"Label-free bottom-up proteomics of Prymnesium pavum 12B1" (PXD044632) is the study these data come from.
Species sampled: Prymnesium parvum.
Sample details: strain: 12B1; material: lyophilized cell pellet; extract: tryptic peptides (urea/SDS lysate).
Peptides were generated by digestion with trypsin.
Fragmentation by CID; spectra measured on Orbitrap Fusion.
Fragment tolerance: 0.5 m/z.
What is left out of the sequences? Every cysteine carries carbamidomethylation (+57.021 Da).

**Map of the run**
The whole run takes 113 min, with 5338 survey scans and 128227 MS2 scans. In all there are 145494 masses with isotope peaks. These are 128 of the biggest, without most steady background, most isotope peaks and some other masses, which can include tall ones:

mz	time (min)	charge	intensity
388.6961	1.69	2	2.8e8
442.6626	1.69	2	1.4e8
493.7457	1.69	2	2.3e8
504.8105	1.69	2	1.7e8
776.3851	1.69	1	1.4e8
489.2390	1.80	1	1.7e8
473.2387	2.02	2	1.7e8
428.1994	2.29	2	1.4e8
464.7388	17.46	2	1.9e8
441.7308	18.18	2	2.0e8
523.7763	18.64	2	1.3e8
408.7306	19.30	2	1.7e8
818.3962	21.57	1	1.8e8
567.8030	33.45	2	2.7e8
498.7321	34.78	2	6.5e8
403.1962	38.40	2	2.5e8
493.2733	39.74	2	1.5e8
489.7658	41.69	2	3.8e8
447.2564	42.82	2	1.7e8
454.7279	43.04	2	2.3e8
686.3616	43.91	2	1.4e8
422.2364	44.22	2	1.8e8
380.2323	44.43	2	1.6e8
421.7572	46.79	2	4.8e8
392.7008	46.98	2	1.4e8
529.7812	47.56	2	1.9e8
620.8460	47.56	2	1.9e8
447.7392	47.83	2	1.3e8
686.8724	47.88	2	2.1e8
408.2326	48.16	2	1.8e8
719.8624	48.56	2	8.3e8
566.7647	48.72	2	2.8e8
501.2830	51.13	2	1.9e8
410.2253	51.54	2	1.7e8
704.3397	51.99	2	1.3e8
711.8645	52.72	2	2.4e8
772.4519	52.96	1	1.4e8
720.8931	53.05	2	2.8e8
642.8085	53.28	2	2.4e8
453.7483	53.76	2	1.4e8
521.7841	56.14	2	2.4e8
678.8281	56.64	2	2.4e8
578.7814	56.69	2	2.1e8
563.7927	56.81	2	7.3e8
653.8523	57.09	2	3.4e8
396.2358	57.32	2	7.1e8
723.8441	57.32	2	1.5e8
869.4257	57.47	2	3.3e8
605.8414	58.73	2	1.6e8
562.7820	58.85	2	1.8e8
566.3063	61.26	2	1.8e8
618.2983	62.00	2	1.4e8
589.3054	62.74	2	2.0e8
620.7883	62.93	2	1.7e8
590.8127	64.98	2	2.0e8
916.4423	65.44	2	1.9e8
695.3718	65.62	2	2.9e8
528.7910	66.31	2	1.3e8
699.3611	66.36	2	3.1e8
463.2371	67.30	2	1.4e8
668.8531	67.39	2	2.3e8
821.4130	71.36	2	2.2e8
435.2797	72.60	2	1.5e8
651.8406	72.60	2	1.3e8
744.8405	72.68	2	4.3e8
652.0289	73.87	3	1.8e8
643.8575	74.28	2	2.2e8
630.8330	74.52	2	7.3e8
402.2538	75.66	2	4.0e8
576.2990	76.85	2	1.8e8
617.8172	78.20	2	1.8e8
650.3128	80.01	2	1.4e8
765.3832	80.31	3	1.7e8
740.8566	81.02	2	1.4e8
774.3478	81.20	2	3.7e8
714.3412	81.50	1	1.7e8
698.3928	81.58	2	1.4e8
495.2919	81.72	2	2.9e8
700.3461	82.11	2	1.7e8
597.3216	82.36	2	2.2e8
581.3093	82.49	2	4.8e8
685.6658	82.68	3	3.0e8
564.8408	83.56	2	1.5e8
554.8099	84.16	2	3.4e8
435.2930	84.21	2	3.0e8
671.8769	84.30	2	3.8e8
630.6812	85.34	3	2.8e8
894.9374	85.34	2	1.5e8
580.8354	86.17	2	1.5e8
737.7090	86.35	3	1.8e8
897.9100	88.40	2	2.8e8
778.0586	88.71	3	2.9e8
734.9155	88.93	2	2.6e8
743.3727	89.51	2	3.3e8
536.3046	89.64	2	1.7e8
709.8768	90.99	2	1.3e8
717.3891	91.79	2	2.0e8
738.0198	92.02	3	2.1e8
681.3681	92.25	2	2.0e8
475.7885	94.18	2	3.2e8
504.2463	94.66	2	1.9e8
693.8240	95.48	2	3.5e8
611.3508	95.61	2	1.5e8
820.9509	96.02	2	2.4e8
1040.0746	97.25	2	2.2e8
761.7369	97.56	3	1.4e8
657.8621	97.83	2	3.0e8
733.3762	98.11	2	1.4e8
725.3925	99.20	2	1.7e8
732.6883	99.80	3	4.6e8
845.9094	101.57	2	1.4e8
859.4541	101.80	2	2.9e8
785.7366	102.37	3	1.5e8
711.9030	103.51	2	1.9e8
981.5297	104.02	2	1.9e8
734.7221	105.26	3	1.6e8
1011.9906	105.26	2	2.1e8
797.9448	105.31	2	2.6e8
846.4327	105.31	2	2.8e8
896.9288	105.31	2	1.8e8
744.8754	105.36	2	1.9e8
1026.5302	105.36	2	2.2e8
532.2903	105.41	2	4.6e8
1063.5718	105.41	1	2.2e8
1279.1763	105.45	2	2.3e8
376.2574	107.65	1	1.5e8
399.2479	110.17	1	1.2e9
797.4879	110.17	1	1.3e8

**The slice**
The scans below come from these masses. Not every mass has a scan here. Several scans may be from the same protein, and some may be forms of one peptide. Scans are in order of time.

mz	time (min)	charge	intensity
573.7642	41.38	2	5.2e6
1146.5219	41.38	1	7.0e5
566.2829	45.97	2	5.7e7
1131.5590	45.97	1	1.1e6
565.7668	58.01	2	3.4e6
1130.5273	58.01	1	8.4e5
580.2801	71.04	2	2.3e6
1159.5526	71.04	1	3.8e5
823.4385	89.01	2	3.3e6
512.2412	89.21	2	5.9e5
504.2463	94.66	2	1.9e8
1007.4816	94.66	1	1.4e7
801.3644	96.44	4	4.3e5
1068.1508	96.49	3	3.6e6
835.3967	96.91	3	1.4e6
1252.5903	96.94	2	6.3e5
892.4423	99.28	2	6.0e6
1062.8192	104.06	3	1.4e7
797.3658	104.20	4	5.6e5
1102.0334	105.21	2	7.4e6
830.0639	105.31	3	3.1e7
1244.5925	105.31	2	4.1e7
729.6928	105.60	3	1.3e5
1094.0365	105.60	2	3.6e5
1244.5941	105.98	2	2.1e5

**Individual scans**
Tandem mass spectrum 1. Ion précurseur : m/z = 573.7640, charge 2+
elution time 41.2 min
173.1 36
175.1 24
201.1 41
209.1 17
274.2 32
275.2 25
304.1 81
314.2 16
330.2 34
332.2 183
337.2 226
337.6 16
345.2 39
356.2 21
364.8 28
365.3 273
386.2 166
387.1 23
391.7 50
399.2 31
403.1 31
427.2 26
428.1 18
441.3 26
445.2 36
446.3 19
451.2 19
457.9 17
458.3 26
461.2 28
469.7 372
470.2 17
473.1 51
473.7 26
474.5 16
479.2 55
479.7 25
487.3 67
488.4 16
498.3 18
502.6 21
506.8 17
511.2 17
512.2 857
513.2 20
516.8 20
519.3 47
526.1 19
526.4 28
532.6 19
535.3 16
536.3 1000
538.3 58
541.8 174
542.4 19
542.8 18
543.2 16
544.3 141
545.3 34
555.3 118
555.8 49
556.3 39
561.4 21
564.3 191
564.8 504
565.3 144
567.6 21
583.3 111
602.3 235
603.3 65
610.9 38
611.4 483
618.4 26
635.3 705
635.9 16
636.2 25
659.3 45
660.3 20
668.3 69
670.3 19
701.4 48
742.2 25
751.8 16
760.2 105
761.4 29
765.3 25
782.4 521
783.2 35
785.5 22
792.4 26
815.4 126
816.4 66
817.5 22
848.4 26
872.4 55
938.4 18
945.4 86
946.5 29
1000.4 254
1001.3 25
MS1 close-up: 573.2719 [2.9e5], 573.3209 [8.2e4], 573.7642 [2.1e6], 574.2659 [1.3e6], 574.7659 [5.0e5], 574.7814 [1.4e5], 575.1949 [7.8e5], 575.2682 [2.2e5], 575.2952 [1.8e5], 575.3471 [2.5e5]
Proposed peptides:
1. (-17.03)-QPGVM(+15.99)VGM(+15.99)GQK, probability 99%
From: Actin (AB1Y20_008136, A0AB34JCJ1)
Labelled peaks: {"y2": 275.2, "y3": 332.2, "a4": 337.2, "b4": 365.3, "y8++": 441.3, "y4-H2O": 461.2, "y9++": 469.7, "y4": 479.2, "b5": 512.2, "b5 isotope": 513.2, "y5-NH3": 519.3, "y5": 536.3, "precursor-H2O++": 564.8, "a6": 583.3, "b6": 611.4, "y6-NH3": 618.4, "y6": 635.3, "b7": 668.3, "y7-NH3": 765.3, "y7": 782.4, "b8": 815.4, "b8 isotope": 816.4, "b9": 872.4, "b10": 1000.4, "b10 isotope": 1001.3}

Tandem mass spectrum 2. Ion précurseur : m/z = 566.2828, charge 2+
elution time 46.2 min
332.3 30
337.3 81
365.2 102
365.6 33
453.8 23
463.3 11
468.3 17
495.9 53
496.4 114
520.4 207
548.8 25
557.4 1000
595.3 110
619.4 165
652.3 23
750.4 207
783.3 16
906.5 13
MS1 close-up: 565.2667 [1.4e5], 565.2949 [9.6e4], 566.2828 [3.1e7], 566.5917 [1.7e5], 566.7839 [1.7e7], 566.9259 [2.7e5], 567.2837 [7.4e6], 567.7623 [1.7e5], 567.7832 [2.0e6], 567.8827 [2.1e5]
Proposed peptides:
1. QPGVMVGMGQK, probability 99%
From: Actin (AB1Y20_008136, A0AB34JCJ1)
Labelled peaks: {"y3": 332.3, "b4-NH3": 365.2, "y9++": 453.8, "y4": 463.3, "b5-NH3": 496.4, "y5": 520.4, "precursor-H2O++": 557.4, "b6-NH3": 595.3, "y6": 619.4, "b7-NH3": 652.3, "y7": 750.4, "y9": 906.5}

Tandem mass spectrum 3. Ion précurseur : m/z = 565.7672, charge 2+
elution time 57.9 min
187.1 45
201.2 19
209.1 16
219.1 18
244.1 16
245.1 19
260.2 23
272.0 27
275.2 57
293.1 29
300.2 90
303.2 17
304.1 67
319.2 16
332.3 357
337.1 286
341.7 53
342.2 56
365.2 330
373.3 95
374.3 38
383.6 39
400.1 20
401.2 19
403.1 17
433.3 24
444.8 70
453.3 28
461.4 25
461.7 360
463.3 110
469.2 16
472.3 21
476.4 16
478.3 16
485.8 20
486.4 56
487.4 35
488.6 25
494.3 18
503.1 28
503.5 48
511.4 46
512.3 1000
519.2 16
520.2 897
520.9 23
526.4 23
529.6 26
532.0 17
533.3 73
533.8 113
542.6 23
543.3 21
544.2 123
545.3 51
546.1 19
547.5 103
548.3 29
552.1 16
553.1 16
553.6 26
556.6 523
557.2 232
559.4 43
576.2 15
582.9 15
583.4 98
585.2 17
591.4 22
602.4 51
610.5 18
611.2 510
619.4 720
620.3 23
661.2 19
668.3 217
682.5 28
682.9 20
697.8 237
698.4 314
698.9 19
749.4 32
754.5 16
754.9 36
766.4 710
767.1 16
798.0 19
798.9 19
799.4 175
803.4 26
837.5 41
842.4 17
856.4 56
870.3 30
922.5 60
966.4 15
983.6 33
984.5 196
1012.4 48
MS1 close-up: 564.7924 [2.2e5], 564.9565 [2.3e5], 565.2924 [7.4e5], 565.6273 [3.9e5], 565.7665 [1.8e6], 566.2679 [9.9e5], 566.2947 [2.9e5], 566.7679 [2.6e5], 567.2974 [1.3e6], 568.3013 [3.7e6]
Against scan 1, this peptide measures about 15.99 Da lighter. Shared peaks include scan 1's b4, b5, b6, b7, y2 and y3. Shifted by that mass: that scan's b8 to 799.4, b9 to 856.4, b10 to 984.5, y4 to 463.3, y5 to 520.2.
Proposed peptides:
1. (-17.03)-QPGVM(+15.99)VGMGQK, probability 99%
From: Actin (AB1Y20_008136, A0AB34JCJ1)
Labelled peaks: {"y2": 275.2, "y3": 332.3, "a4": 337.1, "b4": 365.2, "y8++": 433.3, "y9++": 461.7, "y4": 463.3, "b5": 512.3, "y5": 520.2, "precursor-H2O++": 556.6, "a6": 583.4, "y6-NH3": 602.4, "b6": 611.2, "y6": 619.4, "y6 isotope": 620.3, "b7": 668.3, "y7-NH3": 749.4, "y7": 766.4, "b8": 799.4, "b9": 856.4, "y9": 922.5, "b10": 984.5}

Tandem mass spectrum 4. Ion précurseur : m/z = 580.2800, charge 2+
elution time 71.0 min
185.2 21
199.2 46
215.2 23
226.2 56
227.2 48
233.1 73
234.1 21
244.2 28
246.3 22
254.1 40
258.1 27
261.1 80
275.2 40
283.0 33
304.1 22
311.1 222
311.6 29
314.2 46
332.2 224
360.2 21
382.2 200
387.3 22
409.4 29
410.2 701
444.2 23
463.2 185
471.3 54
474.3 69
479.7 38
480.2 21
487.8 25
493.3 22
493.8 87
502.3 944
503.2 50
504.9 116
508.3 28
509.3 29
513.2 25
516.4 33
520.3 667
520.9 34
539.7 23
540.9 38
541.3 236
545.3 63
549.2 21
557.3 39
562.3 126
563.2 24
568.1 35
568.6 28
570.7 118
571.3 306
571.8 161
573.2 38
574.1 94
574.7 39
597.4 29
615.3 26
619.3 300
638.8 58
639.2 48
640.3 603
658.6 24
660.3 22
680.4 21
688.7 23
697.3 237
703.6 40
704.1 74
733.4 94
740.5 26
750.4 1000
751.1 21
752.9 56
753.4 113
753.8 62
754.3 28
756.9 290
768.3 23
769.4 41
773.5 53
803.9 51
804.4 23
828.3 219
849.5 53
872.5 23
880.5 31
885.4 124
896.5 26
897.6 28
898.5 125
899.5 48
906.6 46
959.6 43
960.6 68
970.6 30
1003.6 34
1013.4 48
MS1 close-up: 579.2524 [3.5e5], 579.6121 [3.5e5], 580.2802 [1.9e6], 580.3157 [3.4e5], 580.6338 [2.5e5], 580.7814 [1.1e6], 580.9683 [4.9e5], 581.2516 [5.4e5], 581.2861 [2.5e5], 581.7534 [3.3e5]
Against scan 2, the neutral mass is about 27.99 Da heavier. Shared peaks include that scan's y3, y4, y5, y6, y7 and y9.
Proposed peptides:
1. (+27.99)-QPGVMVGMGQK, probability 90%
From: Actin (AB1Y20_008136, A0AB34JCJ1)
Labelled peaks: {"a2": 226.2, "b2": 254.1, "y2-NH3": 258.1, "y2": 275.2, "b3": 311.1, "y3-H2O": 314.2, "y3": 332.2, "a4": 382.2, "b4": 410.2, "y4": 463.2, "y10++": 502.3, "y5": 520.3, "b5": 541.3, "precursor-H2O++": 571.3, "y6": 619.3, "b6": 640.3, "b7": 697.3, "y7-NH3": 733.4, "y7": 750.4, "b8": 828.3, "y8": 849.5, "b9": 885.4, "y9": 906.6, "y10": 1003.6, "b10": 1013.4}

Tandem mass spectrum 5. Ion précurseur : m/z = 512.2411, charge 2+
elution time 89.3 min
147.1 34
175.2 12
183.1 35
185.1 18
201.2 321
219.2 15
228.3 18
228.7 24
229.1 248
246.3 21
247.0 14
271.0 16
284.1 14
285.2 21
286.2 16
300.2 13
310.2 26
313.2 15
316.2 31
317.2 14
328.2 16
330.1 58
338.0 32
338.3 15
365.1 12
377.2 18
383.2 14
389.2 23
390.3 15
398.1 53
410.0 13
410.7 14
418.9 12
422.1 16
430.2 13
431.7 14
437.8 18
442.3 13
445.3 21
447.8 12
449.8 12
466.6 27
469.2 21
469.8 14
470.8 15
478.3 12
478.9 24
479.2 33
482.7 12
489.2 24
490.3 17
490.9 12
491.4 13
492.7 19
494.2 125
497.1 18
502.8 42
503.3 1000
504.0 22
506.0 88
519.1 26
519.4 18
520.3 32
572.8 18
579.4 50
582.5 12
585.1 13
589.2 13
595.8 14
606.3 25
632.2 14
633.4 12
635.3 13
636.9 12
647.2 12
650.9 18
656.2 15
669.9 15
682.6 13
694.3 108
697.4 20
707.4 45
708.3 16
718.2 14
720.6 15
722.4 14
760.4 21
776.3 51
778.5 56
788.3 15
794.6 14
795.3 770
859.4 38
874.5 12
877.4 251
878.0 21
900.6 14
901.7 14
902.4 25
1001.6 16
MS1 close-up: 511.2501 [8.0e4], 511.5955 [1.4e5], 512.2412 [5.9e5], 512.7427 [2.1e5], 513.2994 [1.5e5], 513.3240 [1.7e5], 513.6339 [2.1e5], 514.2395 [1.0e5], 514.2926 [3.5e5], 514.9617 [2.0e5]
Proposed peptides:
1. DLTDWM(+15.99)VK, probability 95%
From: Actin (AB1Y20_008136, A0AB34JCJ1)
Labelled peaks: {"y1": 147.1, "a2": 201.2, "b2": 229.1, "y2": 246.3, "b3": 330.1, "b4": 445.3, "precursor-H2O++": 503.3, "y4": 579.4, "y5": 694.3, "b6-H2O": 760.4, "y6": 795.3, "b7-H2O": 859.4, "b7": 877.4}

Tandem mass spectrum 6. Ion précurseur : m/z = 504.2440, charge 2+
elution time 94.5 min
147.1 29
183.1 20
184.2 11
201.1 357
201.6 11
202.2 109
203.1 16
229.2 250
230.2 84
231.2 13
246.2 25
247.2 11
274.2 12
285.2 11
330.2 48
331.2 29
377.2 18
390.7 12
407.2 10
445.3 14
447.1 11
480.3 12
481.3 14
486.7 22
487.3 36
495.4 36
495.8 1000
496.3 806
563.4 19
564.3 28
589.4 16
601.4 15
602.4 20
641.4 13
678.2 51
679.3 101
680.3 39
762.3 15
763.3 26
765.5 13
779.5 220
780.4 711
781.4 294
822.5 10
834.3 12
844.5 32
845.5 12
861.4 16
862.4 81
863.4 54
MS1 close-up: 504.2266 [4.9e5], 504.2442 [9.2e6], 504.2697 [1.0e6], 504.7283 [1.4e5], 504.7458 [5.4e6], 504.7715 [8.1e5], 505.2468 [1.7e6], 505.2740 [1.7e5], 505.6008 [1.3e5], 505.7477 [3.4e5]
Against scan 5, this peptide measures about 15.99 Da lighter. Shared peaks include that scan's b2, b3, y1 and y2. Moved by the same mass: that scan's y5 to 678.2, y6 to 779.5.
Proposed peptides:
1. DLTDWMVK, probability 99%
From: Actin (AB1Y20_008136, A0AB34JCJ1)
Labelled peaks: {"y1": 147.1, "a2": 201.1, "b2": 229.2, "y2": 246.2, "b3": 330.2, "precursor-H2O++": 495.4, "y5": 678.2, "y6": 779.5}

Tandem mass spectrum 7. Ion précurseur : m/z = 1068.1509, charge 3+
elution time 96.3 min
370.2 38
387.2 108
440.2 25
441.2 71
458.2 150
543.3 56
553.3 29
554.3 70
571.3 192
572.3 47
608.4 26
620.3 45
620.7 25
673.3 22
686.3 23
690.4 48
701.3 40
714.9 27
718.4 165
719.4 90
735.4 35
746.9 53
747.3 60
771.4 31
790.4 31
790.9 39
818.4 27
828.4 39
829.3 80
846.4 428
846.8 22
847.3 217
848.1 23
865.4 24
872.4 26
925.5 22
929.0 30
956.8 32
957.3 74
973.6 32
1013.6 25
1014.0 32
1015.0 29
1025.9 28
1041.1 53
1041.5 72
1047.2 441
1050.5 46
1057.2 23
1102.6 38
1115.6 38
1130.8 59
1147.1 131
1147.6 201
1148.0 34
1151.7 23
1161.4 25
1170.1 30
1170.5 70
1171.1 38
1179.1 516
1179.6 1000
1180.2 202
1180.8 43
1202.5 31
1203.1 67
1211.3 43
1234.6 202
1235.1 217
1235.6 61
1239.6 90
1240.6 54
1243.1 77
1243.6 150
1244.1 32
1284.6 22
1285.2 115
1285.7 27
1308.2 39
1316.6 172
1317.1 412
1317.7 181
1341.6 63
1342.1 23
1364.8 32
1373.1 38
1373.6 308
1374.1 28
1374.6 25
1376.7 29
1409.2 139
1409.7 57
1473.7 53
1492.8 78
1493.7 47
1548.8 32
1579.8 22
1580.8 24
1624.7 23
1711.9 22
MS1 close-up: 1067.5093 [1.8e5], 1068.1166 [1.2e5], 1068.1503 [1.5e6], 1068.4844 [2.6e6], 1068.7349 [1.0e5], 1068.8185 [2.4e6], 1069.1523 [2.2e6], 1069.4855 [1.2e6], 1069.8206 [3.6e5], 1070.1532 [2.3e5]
Proposed peptides:
1. CPEALFQPSFLGM(+15.99)ESPGVHETTYNSIM(+15.99)K, probability 99%
From: Actin (AB1Y20_008136, A0AB34JCJ1)
Labelled peaks: {"b3": 387.2, "b4-H2O": 440.2, "b4": 458.2, "b5-H2O": 553.3, "b5": 571.3, "b5 isotope": 572.3, "y5": 608.4, "b6": 718.4, "b6 isotope": 719.4, "y6": 771.4, "b7-H2O": 828.4, "b7": 846.4, "b8-H2O": 925.5, "y8": 973.6, "y9": 1102.6, "b20++": 1115.6, "y21++": 1179.1, "y10": 1239.6, "y10 isotope": 1240.6, "y22++": 1243.1, "y23++": 1316.6, "y24++": 1373.6, "y25++": 1409.2, "y13": 1492.8, "y13 isotope": 1493.7, "y14": 1579.8, "y14 isotope": 1580.8}

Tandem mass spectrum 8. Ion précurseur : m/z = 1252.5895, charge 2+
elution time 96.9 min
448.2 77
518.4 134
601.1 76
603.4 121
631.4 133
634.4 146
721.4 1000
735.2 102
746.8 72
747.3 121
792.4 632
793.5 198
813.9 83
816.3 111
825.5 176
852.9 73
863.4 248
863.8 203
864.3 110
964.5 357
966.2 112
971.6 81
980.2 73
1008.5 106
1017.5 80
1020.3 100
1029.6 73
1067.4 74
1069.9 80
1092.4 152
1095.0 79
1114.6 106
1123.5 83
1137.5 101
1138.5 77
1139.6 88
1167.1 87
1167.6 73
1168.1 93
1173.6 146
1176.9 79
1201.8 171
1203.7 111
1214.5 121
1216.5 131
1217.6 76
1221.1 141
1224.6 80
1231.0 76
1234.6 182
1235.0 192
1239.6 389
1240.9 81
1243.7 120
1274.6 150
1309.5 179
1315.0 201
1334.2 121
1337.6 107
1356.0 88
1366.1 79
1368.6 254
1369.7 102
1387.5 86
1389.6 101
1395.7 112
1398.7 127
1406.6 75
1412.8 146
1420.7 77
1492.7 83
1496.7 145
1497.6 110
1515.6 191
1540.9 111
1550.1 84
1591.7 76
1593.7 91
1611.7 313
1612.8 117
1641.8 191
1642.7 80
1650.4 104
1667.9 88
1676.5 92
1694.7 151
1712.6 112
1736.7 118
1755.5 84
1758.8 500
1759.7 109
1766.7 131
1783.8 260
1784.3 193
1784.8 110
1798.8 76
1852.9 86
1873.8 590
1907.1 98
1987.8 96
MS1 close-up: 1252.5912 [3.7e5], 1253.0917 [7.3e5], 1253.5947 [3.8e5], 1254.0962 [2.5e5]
Proposed peptides:
1. LAYVALDFDQEM(+15.99)QTAASSSALEK, probability 99%
From: Actin (AB1Y20_008136, A0AB34JCJ1)
Labelled peaks: {"b5": 518.4, "a6": 603.4, "b6": 631.4, "y6": 634.4, "y7": 721.4, "y8": 792.4, "y8 isotope": 793.5, "y9": 863.4, "y10": 964.5, "b9": 1008.5, "y19++": 1029.6, "y20-H2O++": 1069.9, "y11": 1092.4, "y12": 1239.6, "precursor-H2O++": 1243.7, "y13": 1368.6, "y13 isotope": 1369.7, "b12": 1412.8, "y14": 1496.7, "y14 isotope": 1497.6, "y15-H2O": 1593.7, "y15": 1611.7, "y15 isotope": 1612.8, "b14": 1641.8, "b14 isotope": 1642.7, "b15-H2O": 1694.7, "y16": 1758.8, "y16 isotope": 1759.7, "b16-NH3": 1766.7, "b16": 1783.8, "b17-H2O": 1852.9, "y17": 1873.8}

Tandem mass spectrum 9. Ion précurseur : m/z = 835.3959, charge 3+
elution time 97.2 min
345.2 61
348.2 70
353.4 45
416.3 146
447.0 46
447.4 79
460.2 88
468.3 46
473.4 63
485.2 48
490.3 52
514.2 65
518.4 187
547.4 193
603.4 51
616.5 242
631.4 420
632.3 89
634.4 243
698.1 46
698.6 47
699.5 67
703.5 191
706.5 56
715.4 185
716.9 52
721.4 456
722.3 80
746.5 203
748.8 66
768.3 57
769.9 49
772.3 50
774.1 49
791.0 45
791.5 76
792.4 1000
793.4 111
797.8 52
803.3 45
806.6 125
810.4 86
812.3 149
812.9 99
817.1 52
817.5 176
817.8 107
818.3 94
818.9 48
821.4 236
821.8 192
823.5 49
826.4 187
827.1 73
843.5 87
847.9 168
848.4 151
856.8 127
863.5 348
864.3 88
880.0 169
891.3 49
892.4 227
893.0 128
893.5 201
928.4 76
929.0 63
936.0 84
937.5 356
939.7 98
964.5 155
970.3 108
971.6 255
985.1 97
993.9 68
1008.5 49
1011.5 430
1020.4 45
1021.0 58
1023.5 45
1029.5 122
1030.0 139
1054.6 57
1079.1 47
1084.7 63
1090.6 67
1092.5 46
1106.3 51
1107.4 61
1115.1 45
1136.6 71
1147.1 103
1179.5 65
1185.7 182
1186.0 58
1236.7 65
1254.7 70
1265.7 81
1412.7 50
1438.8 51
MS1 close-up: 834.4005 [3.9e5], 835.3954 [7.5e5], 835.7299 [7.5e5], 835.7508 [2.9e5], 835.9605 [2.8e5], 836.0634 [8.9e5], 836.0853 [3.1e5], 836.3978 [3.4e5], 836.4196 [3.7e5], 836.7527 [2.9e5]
The same neutral mass as scan 8, in a different charge state and at about the same time. The peaks in common include scan 8's b12, y6, y7, y8, y9, y10, y11 and y19++.
Proposed peptides:
1. LAYVALDFDQEM(+15.99)QTAASSSALEK, probability 99%
From: Actin (AB1Y20_008136, A0AB34JCJ1)
Labelled peaks: {"b3": 348.2, "y4": 460.2, "a5": 490.3, "b5": 518.4, "y5": 547.4, "a6": 603.4, "y6-H2O": 616.5, "b6": 631.4, "b6 isotope": 632.3, "y6": 634.4, "y7-H2O": 703.5, "y7": 721.4, "y7 isotope": 722.3, "b7": 746.5, "y8": 792.4, "y8 isotope": 793.4, "y15++": 806.6, "b14++": 821.4, "b15-H2O++": 847.9, "b15++": 856.8, "y9": 863.5, "y9 isotope": 864.3, "y16++": 880.0, "b16++": 892.4, "b17++": 936.0, "y17++": 937.5, "y10": 964.5, "y18-H2O++": 985.1, "b9": 1008.5, "y19++": 1029.5, "y20++": 1079.1, "y11": 1092.5, "b21++": 1115.1, "b10": 1136.6, "b22++": 1179.5, "b11": 1265.7, "b12": 1412.7}

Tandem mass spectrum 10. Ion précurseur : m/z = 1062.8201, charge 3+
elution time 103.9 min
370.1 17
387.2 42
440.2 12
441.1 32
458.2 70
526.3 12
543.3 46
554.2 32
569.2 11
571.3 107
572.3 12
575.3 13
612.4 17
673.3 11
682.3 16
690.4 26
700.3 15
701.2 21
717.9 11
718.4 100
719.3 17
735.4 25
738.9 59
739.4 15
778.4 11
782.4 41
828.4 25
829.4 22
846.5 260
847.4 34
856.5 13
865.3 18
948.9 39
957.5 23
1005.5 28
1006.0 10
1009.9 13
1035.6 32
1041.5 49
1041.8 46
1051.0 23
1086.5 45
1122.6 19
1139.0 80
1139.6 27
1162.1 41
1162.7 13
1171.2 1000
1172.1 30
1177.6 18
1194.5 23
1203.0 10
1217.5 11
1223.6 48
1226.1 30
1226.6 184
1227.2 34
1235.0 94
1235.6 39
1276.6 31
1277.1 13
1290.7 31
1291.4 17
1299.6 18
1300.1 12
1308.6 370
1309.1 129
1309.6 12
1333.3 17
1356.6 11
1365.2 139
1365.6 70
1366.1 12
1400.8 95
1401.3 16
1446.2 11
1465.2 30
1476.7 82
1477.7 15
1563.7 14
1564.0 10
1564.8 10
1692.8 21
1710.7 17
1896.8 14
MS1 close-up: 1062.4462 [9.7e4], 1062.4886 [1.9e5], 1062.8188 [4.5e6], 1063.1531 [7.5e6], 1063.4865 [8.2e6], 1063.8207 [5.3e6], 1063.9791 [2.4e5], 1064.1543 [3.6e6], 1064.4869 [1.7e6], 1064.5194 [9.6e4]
Relative to scan 7, the neutral mass is about 15.99 Da lighter. Recurring here: that scan's b3, b4, b5, b6 and b7. Shifted by that mass, divided by the ion's charge: scan 7's y8 to 957.5, y9 to 1086.5, y10 to 1223.6, y13 to 1476.7, y21++ to 1171.2.
Proposed peptides:
1. CPEALFQPSFLGM(+15.99)ESPGVHETTYNSIMK, probability 99%
From: Actin (AB1Y20_008136, A0AB34JCJ1)
Labelled peaks: {"b3": 387.2, "b4": 458.2, "a5": 543.3, "b5": 571.3, "b5 isotope": 572.3, "b6": 718.4, "b6 isotope": 719.3, "y13++": 738.9, "y14++": 782.4, "b7-H2O": 828.4, "b7": 846.5, "b7 isotope": 847.4, "y17++": 948.9, "y8": 957.5, "y18++": 1005.5, "b19++": 1051.0, "y9": 1086.5, "y21-H2O++": 1162.1, "y21++": 1171.2, "y10": 1223.6, "y22-H2O++": 1226.1, "y22++": 1235.0, "b11": 1290.7, "y23++": 1308.6, "y24++": 1365.2, "y25++": 1400.8, "y26++": 1465.2, "y13": 1476.7, "y13 isotope": 1477.7, "b15": 1710.7, "y17": 1896.8}

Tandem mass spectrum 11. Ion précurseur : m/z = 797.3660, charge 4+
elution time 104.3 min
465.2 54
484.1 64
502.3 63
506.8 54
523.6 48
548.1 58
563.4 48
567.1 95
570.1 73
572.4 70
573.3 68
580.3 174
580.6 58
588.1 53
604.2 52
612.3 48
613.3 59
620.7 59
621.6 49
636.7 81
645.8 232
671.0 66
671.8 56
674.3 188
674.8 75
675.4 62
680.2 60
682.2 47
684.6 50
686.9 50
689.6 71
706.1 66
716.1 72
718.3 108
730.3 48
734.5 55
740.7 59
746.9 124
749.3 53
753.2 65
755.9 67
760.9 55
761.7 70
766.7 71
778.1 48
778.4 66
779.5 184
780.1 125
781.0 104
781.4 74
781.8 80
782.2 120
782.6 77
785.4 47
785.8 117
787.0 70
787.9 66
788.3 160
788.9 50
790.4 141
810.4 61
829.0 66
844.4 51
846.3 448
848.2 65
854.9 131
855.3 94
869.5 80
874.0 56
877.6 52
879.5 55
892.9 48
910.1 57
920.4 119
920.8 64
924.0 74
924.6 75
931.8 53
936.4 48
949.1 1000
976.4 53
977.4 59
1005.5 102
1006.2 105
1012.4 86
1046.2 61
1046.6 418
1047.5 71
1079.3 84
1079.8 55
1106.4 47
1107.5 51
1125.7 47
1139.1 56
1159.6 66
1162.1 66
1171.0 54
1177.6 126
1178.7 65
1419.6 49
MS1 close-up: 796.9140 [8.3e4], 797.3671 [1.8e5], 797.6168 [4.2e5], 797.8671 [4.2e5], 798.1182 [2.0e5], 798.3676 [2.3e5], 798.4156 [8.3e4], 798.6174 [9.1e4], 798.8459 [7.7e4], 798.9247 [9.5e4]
Same neutral mass as scan 10, in a different charge state and at about the same time. A modification may sit on another residue here, which would move the fragments between the two sites. Shared peaks include that scan's b6, b7, y17++ and y18++.
Proposed peptides:
1. CPEALFQPSFLGMESPGVHETTYNSIM(+15.99)K, probability 90%
From: Actin (AB1Y20_008136, A0AB34JCJ1)
Labelled peaks: {"b11++": 645.8, "b12++": 674.3, "b6": 718.3, "y13++": 746.9, "y14++": 790.4, "b7": 846.3, "y15++": 854.9, "y16++": 920.4, "y17++": 949.1, "y18++": 1005.5, "b9-H2O": 1012.4, "y19++": 1079.3, "b10": 1177.6, "b10 isotope": 1178.7}

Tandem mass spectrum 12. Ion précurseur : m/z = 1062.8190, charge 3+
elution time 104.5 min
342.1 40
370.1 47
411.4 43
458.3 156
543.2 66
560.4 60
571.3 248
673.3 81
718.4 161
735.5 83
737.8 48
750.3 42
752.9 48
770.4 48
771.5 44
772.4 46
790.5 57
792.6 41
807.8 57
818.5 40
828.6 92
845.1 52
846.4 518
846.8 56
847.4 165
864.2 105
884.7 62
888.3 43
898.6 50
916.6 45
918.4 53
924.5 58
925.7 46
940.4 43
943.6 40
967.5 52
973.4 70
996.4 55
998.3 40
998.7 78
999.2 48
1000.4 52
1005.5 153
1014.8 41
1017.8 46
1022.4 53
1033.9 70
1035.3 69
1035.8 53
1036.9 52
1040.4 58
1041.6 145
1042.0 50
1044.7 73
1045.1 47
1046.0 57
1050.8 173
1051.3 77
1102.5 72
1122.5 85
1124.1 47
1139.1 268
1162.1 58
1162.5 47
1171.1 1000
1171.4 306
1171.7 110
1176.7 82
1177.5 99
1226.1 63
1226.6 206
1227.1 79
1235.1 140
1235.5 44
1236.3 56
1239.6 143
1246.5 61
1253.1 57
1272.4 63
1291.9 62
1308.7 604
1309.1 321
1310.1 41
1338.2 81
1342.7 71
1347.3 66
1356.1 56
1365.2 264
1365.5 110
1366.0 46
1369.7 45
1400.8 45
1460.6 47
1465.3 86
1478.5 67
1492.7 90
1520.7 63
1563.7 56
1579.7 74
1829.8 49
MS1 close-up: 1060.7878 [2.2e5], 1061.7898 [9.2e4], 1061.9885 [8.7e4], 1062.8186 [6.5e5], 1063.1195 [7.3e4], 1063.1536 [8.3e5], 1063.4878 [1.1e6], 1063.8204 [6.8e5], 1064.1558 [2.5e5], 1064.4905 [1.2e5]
The same neutral mass as scan 11, at another charge and at about the same time. Shared peaks include that scan's b6, b7, b10, y14++ and y18++.
Proposed peptides:
1. CPEALFQPSFLGMESPGVHETTYNSIM(+15.99)K, probability 99%
From: Actin (AB1Y20_008136, A0AB34JCJ1)
Labelled peaks: {"b4": 458.3, "b5": 571.3, "b6": 718.4, "y14++": 790.5, "b7": 846.4, "y18++": 1005.5, "y9": 1102.5, "y20++": 1122.5, "y21++": 1171.1, "b10": 1177.5, "y22-NH3++ or y22-H2O++": 1226.6, "y22++": 1235.1, "y10": 1239.6, "y23++": 1308.7, "b24-H2O++": 1338.2, "b24++": 1347.3, "y24++": 1365.2, "y25++": 1400.8, "y26++": 1465.3, "y13": 1492.7, "b27++": 1520.7, "y14": 1579.7}

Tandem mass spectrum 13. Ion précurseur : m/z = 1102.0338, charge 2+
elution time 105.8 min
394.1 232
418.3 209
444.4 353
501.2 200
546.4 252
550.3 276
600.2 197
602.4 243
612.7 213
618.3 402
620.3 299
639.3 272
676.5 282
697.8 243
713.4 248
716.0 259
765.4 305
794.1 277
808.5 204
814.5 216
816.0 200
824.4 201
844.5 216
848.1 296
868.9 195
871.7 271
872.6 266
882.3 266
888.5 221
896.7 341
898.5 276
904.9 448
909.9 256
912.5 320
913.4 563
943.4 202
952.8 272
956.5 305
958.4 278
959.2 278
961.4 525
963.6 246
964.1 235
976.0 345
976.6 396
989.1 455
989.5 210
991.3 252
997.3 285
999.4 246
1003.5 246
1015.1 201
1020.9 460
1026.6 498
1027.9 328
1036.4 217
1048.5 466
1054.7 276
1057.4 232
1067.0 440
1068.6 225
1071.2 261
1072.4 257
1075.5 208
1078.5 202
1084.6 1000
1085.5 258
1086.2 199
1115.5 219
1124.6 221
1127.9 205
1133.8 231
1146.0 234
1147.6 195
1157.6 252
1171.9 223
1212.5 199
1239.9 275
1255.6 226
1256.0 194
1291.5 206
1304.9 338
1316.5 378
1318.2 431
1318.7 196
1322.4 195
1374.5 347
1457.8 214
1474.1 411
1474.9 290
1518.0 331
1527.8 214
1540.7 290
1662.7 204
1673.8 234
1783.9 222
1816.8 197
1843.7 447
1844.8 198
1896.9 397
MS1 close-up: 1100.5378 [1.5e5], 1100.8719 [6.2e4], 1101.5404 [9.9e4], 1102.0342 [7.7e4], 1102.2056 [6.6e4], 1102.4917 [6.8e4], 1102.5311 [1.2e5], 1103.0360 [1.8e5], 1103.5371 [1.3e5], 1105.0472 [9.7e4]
Proposed peptides:
1. DLYANVVLSGGTTM(+15.99)YAGIADR, probability 90%
From: Actin (AB1Y20_008136, A0AB34JCJ1)
Labelled peaks: {"y6": 602.4, "b6": 676.5, "y7": 765.4, "b8": 888.5, "y8": 912.5, "b13": 1291.5, "y15": 1527.8}

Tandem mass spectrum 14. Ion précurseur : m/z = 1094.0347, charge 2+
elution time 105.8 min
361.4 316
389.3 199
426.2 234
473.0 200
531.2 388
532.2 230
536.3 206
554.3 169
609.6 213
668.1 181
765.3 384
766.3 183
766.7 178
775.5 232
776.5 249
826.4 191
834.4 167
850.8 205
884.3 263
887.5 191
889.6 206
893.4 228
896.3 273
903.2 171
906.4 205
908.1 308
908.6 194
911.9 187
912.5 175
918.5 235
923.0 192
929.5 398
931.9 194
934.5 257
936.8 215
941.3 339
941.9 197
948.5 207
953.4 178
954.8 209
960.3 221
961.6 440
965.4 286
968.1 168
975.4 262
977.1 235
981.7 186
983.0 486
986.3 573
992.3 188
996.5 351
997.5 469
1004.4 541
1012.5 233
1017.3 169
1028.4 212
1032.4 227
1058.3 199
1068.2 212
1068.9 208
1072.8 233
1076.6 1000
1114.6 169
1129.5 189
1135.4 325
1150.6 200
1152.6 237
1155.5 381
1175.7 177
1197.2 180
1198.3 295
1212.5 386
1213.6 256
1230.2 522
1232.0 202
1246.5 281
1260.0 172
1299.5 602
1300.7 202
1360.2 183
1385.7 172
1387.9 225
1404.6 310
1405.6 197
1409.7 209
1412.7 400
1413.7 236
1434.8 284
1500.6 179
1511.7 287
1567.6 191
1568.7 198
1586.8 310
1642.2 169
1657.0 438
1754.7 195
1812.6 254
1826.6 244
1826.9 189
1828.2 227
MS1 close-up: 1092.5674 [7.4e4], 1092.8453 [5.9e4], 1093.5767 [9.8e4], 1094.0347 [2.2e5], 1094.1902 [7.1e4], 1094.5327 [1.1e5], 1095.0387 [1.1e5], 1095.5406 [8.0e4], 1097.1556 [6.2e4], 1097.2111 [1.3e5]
Relative to scan 13, this peptide measures about 16.00 Da lighter. Recurring here: that scan's y7. Shifted by that mass: scan 13's y8 to 896.3, y15 to 1511.7.
Proposed peptides:
1. DLYANVVLSGGTTMYAGIADR, probability 99%
From: Actin (AB1Y20_008136, A0AB34JCJ1)
Labelled peaks: {"y3": 361.4, "y5": 531.2, "y7": 765.3, "y7 isotope": 766.3, "b7": 775.5, "y8": 896.3, "b9": 975.4, "y9": 997.5, "b10": 1032.4, "y11": 1155.5, "y12": 1212.5, "y12 isotope": 1213.6, "y13": 1299.5, "y13 isotope": 1300.7, "b14-H2O": 1404.6, "y14": 1412.7, "y14 isotope": 1413.7, "y15": 1511.7, "b16": 1657.0, "b18": 1826.9}

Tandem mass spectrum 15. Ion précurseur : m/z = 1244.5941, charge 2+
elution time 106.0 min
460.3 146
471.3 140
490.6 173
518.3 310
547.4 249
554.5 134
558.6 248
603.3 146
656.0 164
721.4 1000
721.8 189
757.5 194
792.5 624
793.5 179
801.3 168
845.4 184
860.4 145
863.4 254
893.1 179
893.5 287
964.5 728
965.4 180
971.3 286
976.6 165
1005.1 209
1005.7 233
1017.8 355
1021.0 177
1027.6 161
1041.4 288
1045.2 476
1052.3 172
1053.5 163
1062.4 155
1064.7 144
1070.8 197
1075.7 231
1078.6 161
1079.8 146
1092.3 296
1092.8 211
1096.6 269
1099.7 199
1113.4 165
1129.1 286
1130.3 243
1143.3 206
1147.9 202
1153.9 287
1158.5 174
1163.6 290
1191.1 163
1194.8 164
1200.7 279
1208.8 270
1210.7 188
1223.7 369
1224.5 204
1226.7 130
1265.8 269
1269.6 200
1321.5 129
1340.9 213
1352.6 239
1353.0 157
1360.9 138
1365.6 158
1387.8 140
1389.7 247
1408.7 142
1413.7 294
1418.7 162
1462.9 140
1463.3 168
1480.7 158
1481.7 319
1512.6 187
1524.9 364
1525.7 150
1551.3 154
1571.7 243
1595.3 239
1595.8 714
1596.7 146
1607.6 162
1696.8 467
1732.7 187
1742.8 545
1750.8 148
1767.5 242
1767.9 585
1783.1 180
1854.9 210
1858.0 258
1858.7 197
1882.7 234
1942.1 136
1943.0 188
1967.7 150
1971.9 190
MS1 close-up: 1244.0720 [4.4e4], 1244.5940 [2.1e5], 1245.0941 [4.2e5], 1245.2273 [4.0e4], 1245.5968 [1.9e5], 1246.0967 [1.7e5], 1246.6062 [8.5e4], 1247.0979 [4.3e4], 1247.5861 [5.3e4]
Compared with scan 8, this peptide measures about 15.99 Da lighter. The peaks in common include scan 8's b5, y7, y8, y9 and y10. Shifted by that mass: scan 8's b16 to 1767.9, y12 to 1223.7, y13 to 1352.6, y14 to 1480.7, y15 to 1595.8.
Proposed peptides:
1. LAYVALDFDQEMQTAASSSALEK, probability 99%
From: Actin (AB1Y20_008136, A0AB34JCJ1)
Labelled peaks: {"y4": 460.3, "b5": 518.3, "y5": 547.4, "y7": 721.4, "y8": 792.5, "y8 isotope": 793.5, "y9": 863.4, "b8": 893.5, "y10": 964.5, "y10 isotope": 965.4, "y12": 1223.7, "y12 isotope": 1224.5, "b11": 1265.8, "y13": 1352.6, "y14": 1480.7, "b13": 1524.9, "y15": 1595.8, "y15 isotope": 1596.7, "b15": 1696.8, "y16": 1742.8, "b16-NH3": 1750.8, "b16": 1767.9, "b17": 1854.9, "y17": 1858.0, "b18": 1942.1, "b18 isotope": 1943.0}

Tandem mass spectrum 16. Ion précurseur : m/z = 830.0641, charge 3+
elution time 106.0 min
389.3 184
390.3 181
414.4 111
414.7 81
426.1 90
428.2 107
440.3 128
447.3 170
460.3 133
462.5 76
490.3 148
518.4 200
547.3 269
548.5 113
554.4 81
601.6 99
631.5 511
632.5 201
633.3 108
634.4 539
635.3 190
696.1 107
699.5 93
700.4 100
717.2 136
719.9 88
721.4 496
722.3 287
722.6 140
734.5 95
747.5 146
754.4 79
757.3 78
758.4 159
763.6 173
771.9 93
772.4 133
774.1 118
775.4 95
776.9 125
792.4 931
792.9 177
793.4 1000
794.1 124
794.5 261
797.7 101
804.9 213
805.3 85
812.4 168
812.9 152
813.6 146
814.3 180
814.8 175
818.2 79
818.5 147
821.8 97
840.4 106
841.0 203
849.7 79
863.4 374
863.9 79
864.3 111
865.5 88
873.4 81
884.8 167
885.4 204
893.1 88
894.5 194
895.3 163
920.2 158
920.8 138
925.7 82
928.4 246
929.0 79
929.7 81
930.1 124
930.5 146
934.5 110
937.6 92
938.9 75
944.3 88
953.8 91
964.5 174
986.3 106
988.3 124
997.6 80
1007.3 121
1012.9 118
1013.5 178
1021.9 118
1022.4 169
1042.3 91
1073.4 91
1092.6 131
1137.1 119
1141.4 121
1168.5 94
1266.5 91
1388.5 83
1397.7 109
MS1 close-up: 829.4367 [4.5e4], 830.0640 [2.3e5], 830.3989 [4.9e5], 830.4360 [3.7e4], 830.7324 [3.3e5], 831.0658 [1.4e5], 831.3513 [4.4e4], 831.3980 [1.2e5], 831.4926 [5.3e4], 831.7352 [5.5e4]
Same neutral mass as scan 15, at another charge and at about the same time. Shared peaks include that scan's b5, y4, y5, y7, y8, y9 and y10.
Proposed peptides:
1. LAYVALDFDQEMQTAASSSALEK, probability 99%
From: Actin (AB1Y20_008136, A0AB34JCJ1)
Labelled peaks: {"y3": 389.3, "b4": 447.3, "y4": 460.3, "a5": 490.3, "b5": 518.4, "y5": 547.3, "b6": 631.5, "b6 isotope": 632.5, "y6": 634.4, "y6 isotope": 635.3, "y7": 721.4, "y7 isotope": 722.3, "y8": 792.4, "y9": 863.4, "y17++": 929.7, "y10": 964.5, "y18++": 986.3, "y11": 1092.6}

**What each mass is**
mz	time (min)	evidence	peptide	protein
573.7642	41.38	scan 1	(-17.03)-QPGVM(+15.99)VGM(+15.99)GQK	Actin (A0AB34JCJ1)
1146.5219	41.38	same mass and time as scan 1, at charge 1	(-17.03)-QPGVM(+15.99)VGM(+15.99)GQK	Actin (A0AB34JCJ1)
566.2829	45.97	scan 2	QPGVMVGMGQK	Actin (A0AB34JCJ1)
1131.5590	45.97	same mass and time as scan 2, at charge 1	QPGVMVGMGQK	Actin (A0AB34JCJ1)
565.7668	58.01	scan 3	(-17.03)-QPGVM(+15.99)VGMGQK	Actin (A0AB34JCJ1)
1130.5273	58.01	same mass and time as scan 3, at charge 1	(-17.03)-QPGVM(+15.99)VGMGQK	Actin (A0AB34JCJ1)
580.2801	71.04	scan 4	(+27.99)-QPGVMVGMGQK	Actin (A0AB34JCJ1)
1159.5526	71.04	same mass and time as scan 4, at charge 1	(+27.99)-QPGVMVGMGQK	Actin (A0AB34JCJ1)
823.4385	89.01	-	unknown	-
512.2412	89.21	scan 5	DLTDWM(+15.99)VK	Actin (A0AB34JCJ1)
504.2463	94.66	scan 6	DLTDWMVK	Actin (A0AB34JCJ1)
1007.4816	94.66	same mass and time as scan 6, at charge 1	DLTDWMVK	Actin (A0AB34JCJ1)
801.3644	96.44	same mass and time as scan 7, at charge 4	CPEALFQPSFLGM(+15.99)ESPGVHETTYNSIM(+15.99)K	Actin (A0AB34JCJ1)
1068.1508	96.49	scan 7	CPEALFQPSFLGM(+15.99)ESPGVHETTYNSIM(+15.99)K	Actin (A0AB34JCJ1)
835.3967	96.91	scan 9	LAYVALDFDQEM(+15.99)QTAASSSALEK	Actin (A0AB34JCJ1)
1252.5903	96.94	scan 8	LAYVALDFDQEM(+15.99)QTAASSSALEK	Actin (A0AB34JCJ1)
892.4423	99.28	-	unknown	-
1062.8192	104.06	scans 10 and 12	CPEALFQPSFLGM(+15.99)ESPGVHETTYNSIMK	Actin (A0AB34JCJ1)
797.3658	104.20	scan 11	CPEALFQPSFLGMESPGVHETTYNSIM(+15.99)K	Actin (A0AB34JCJ1)
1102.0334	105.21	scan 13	DLYANVVLSGGTTM(+15.99)YAGIADR	Actin (A0AB34JCJ1)
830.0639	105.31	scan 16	LAYVALDFDQEMQTAASSSALEK	Actin (A0AB34JCJ1)
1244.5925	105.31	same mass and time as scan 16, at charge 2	LAYVALDFDQEMQTAASSSALEK	Actin (A0AB34JCJ1)
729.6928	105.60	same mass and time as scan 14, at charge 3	DLYANVVLSGGTTMYAGIADR	Actin (A0AB34JCJ1)
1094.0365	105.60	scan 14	DLYANVVLSGGTTMYAGIADR	Actin (A0AB34JCJ1)
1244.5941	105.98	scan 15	LAYVALDFDQEMQTAASSSALEK	Actin (A0AB34JCJ1)

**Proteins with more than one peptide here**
- Scans 1, 2, 3, 4, 5, 6, 7, 8, 9, 10, 11, 12, 13, 14, 15 and 16: 5 peptides of Actin (AB1Y20_008136, A0AB34JCJ1). These scans cover residues 41-51, 185-192, 217-239, 258-285 and 293-313 of its 376 residues.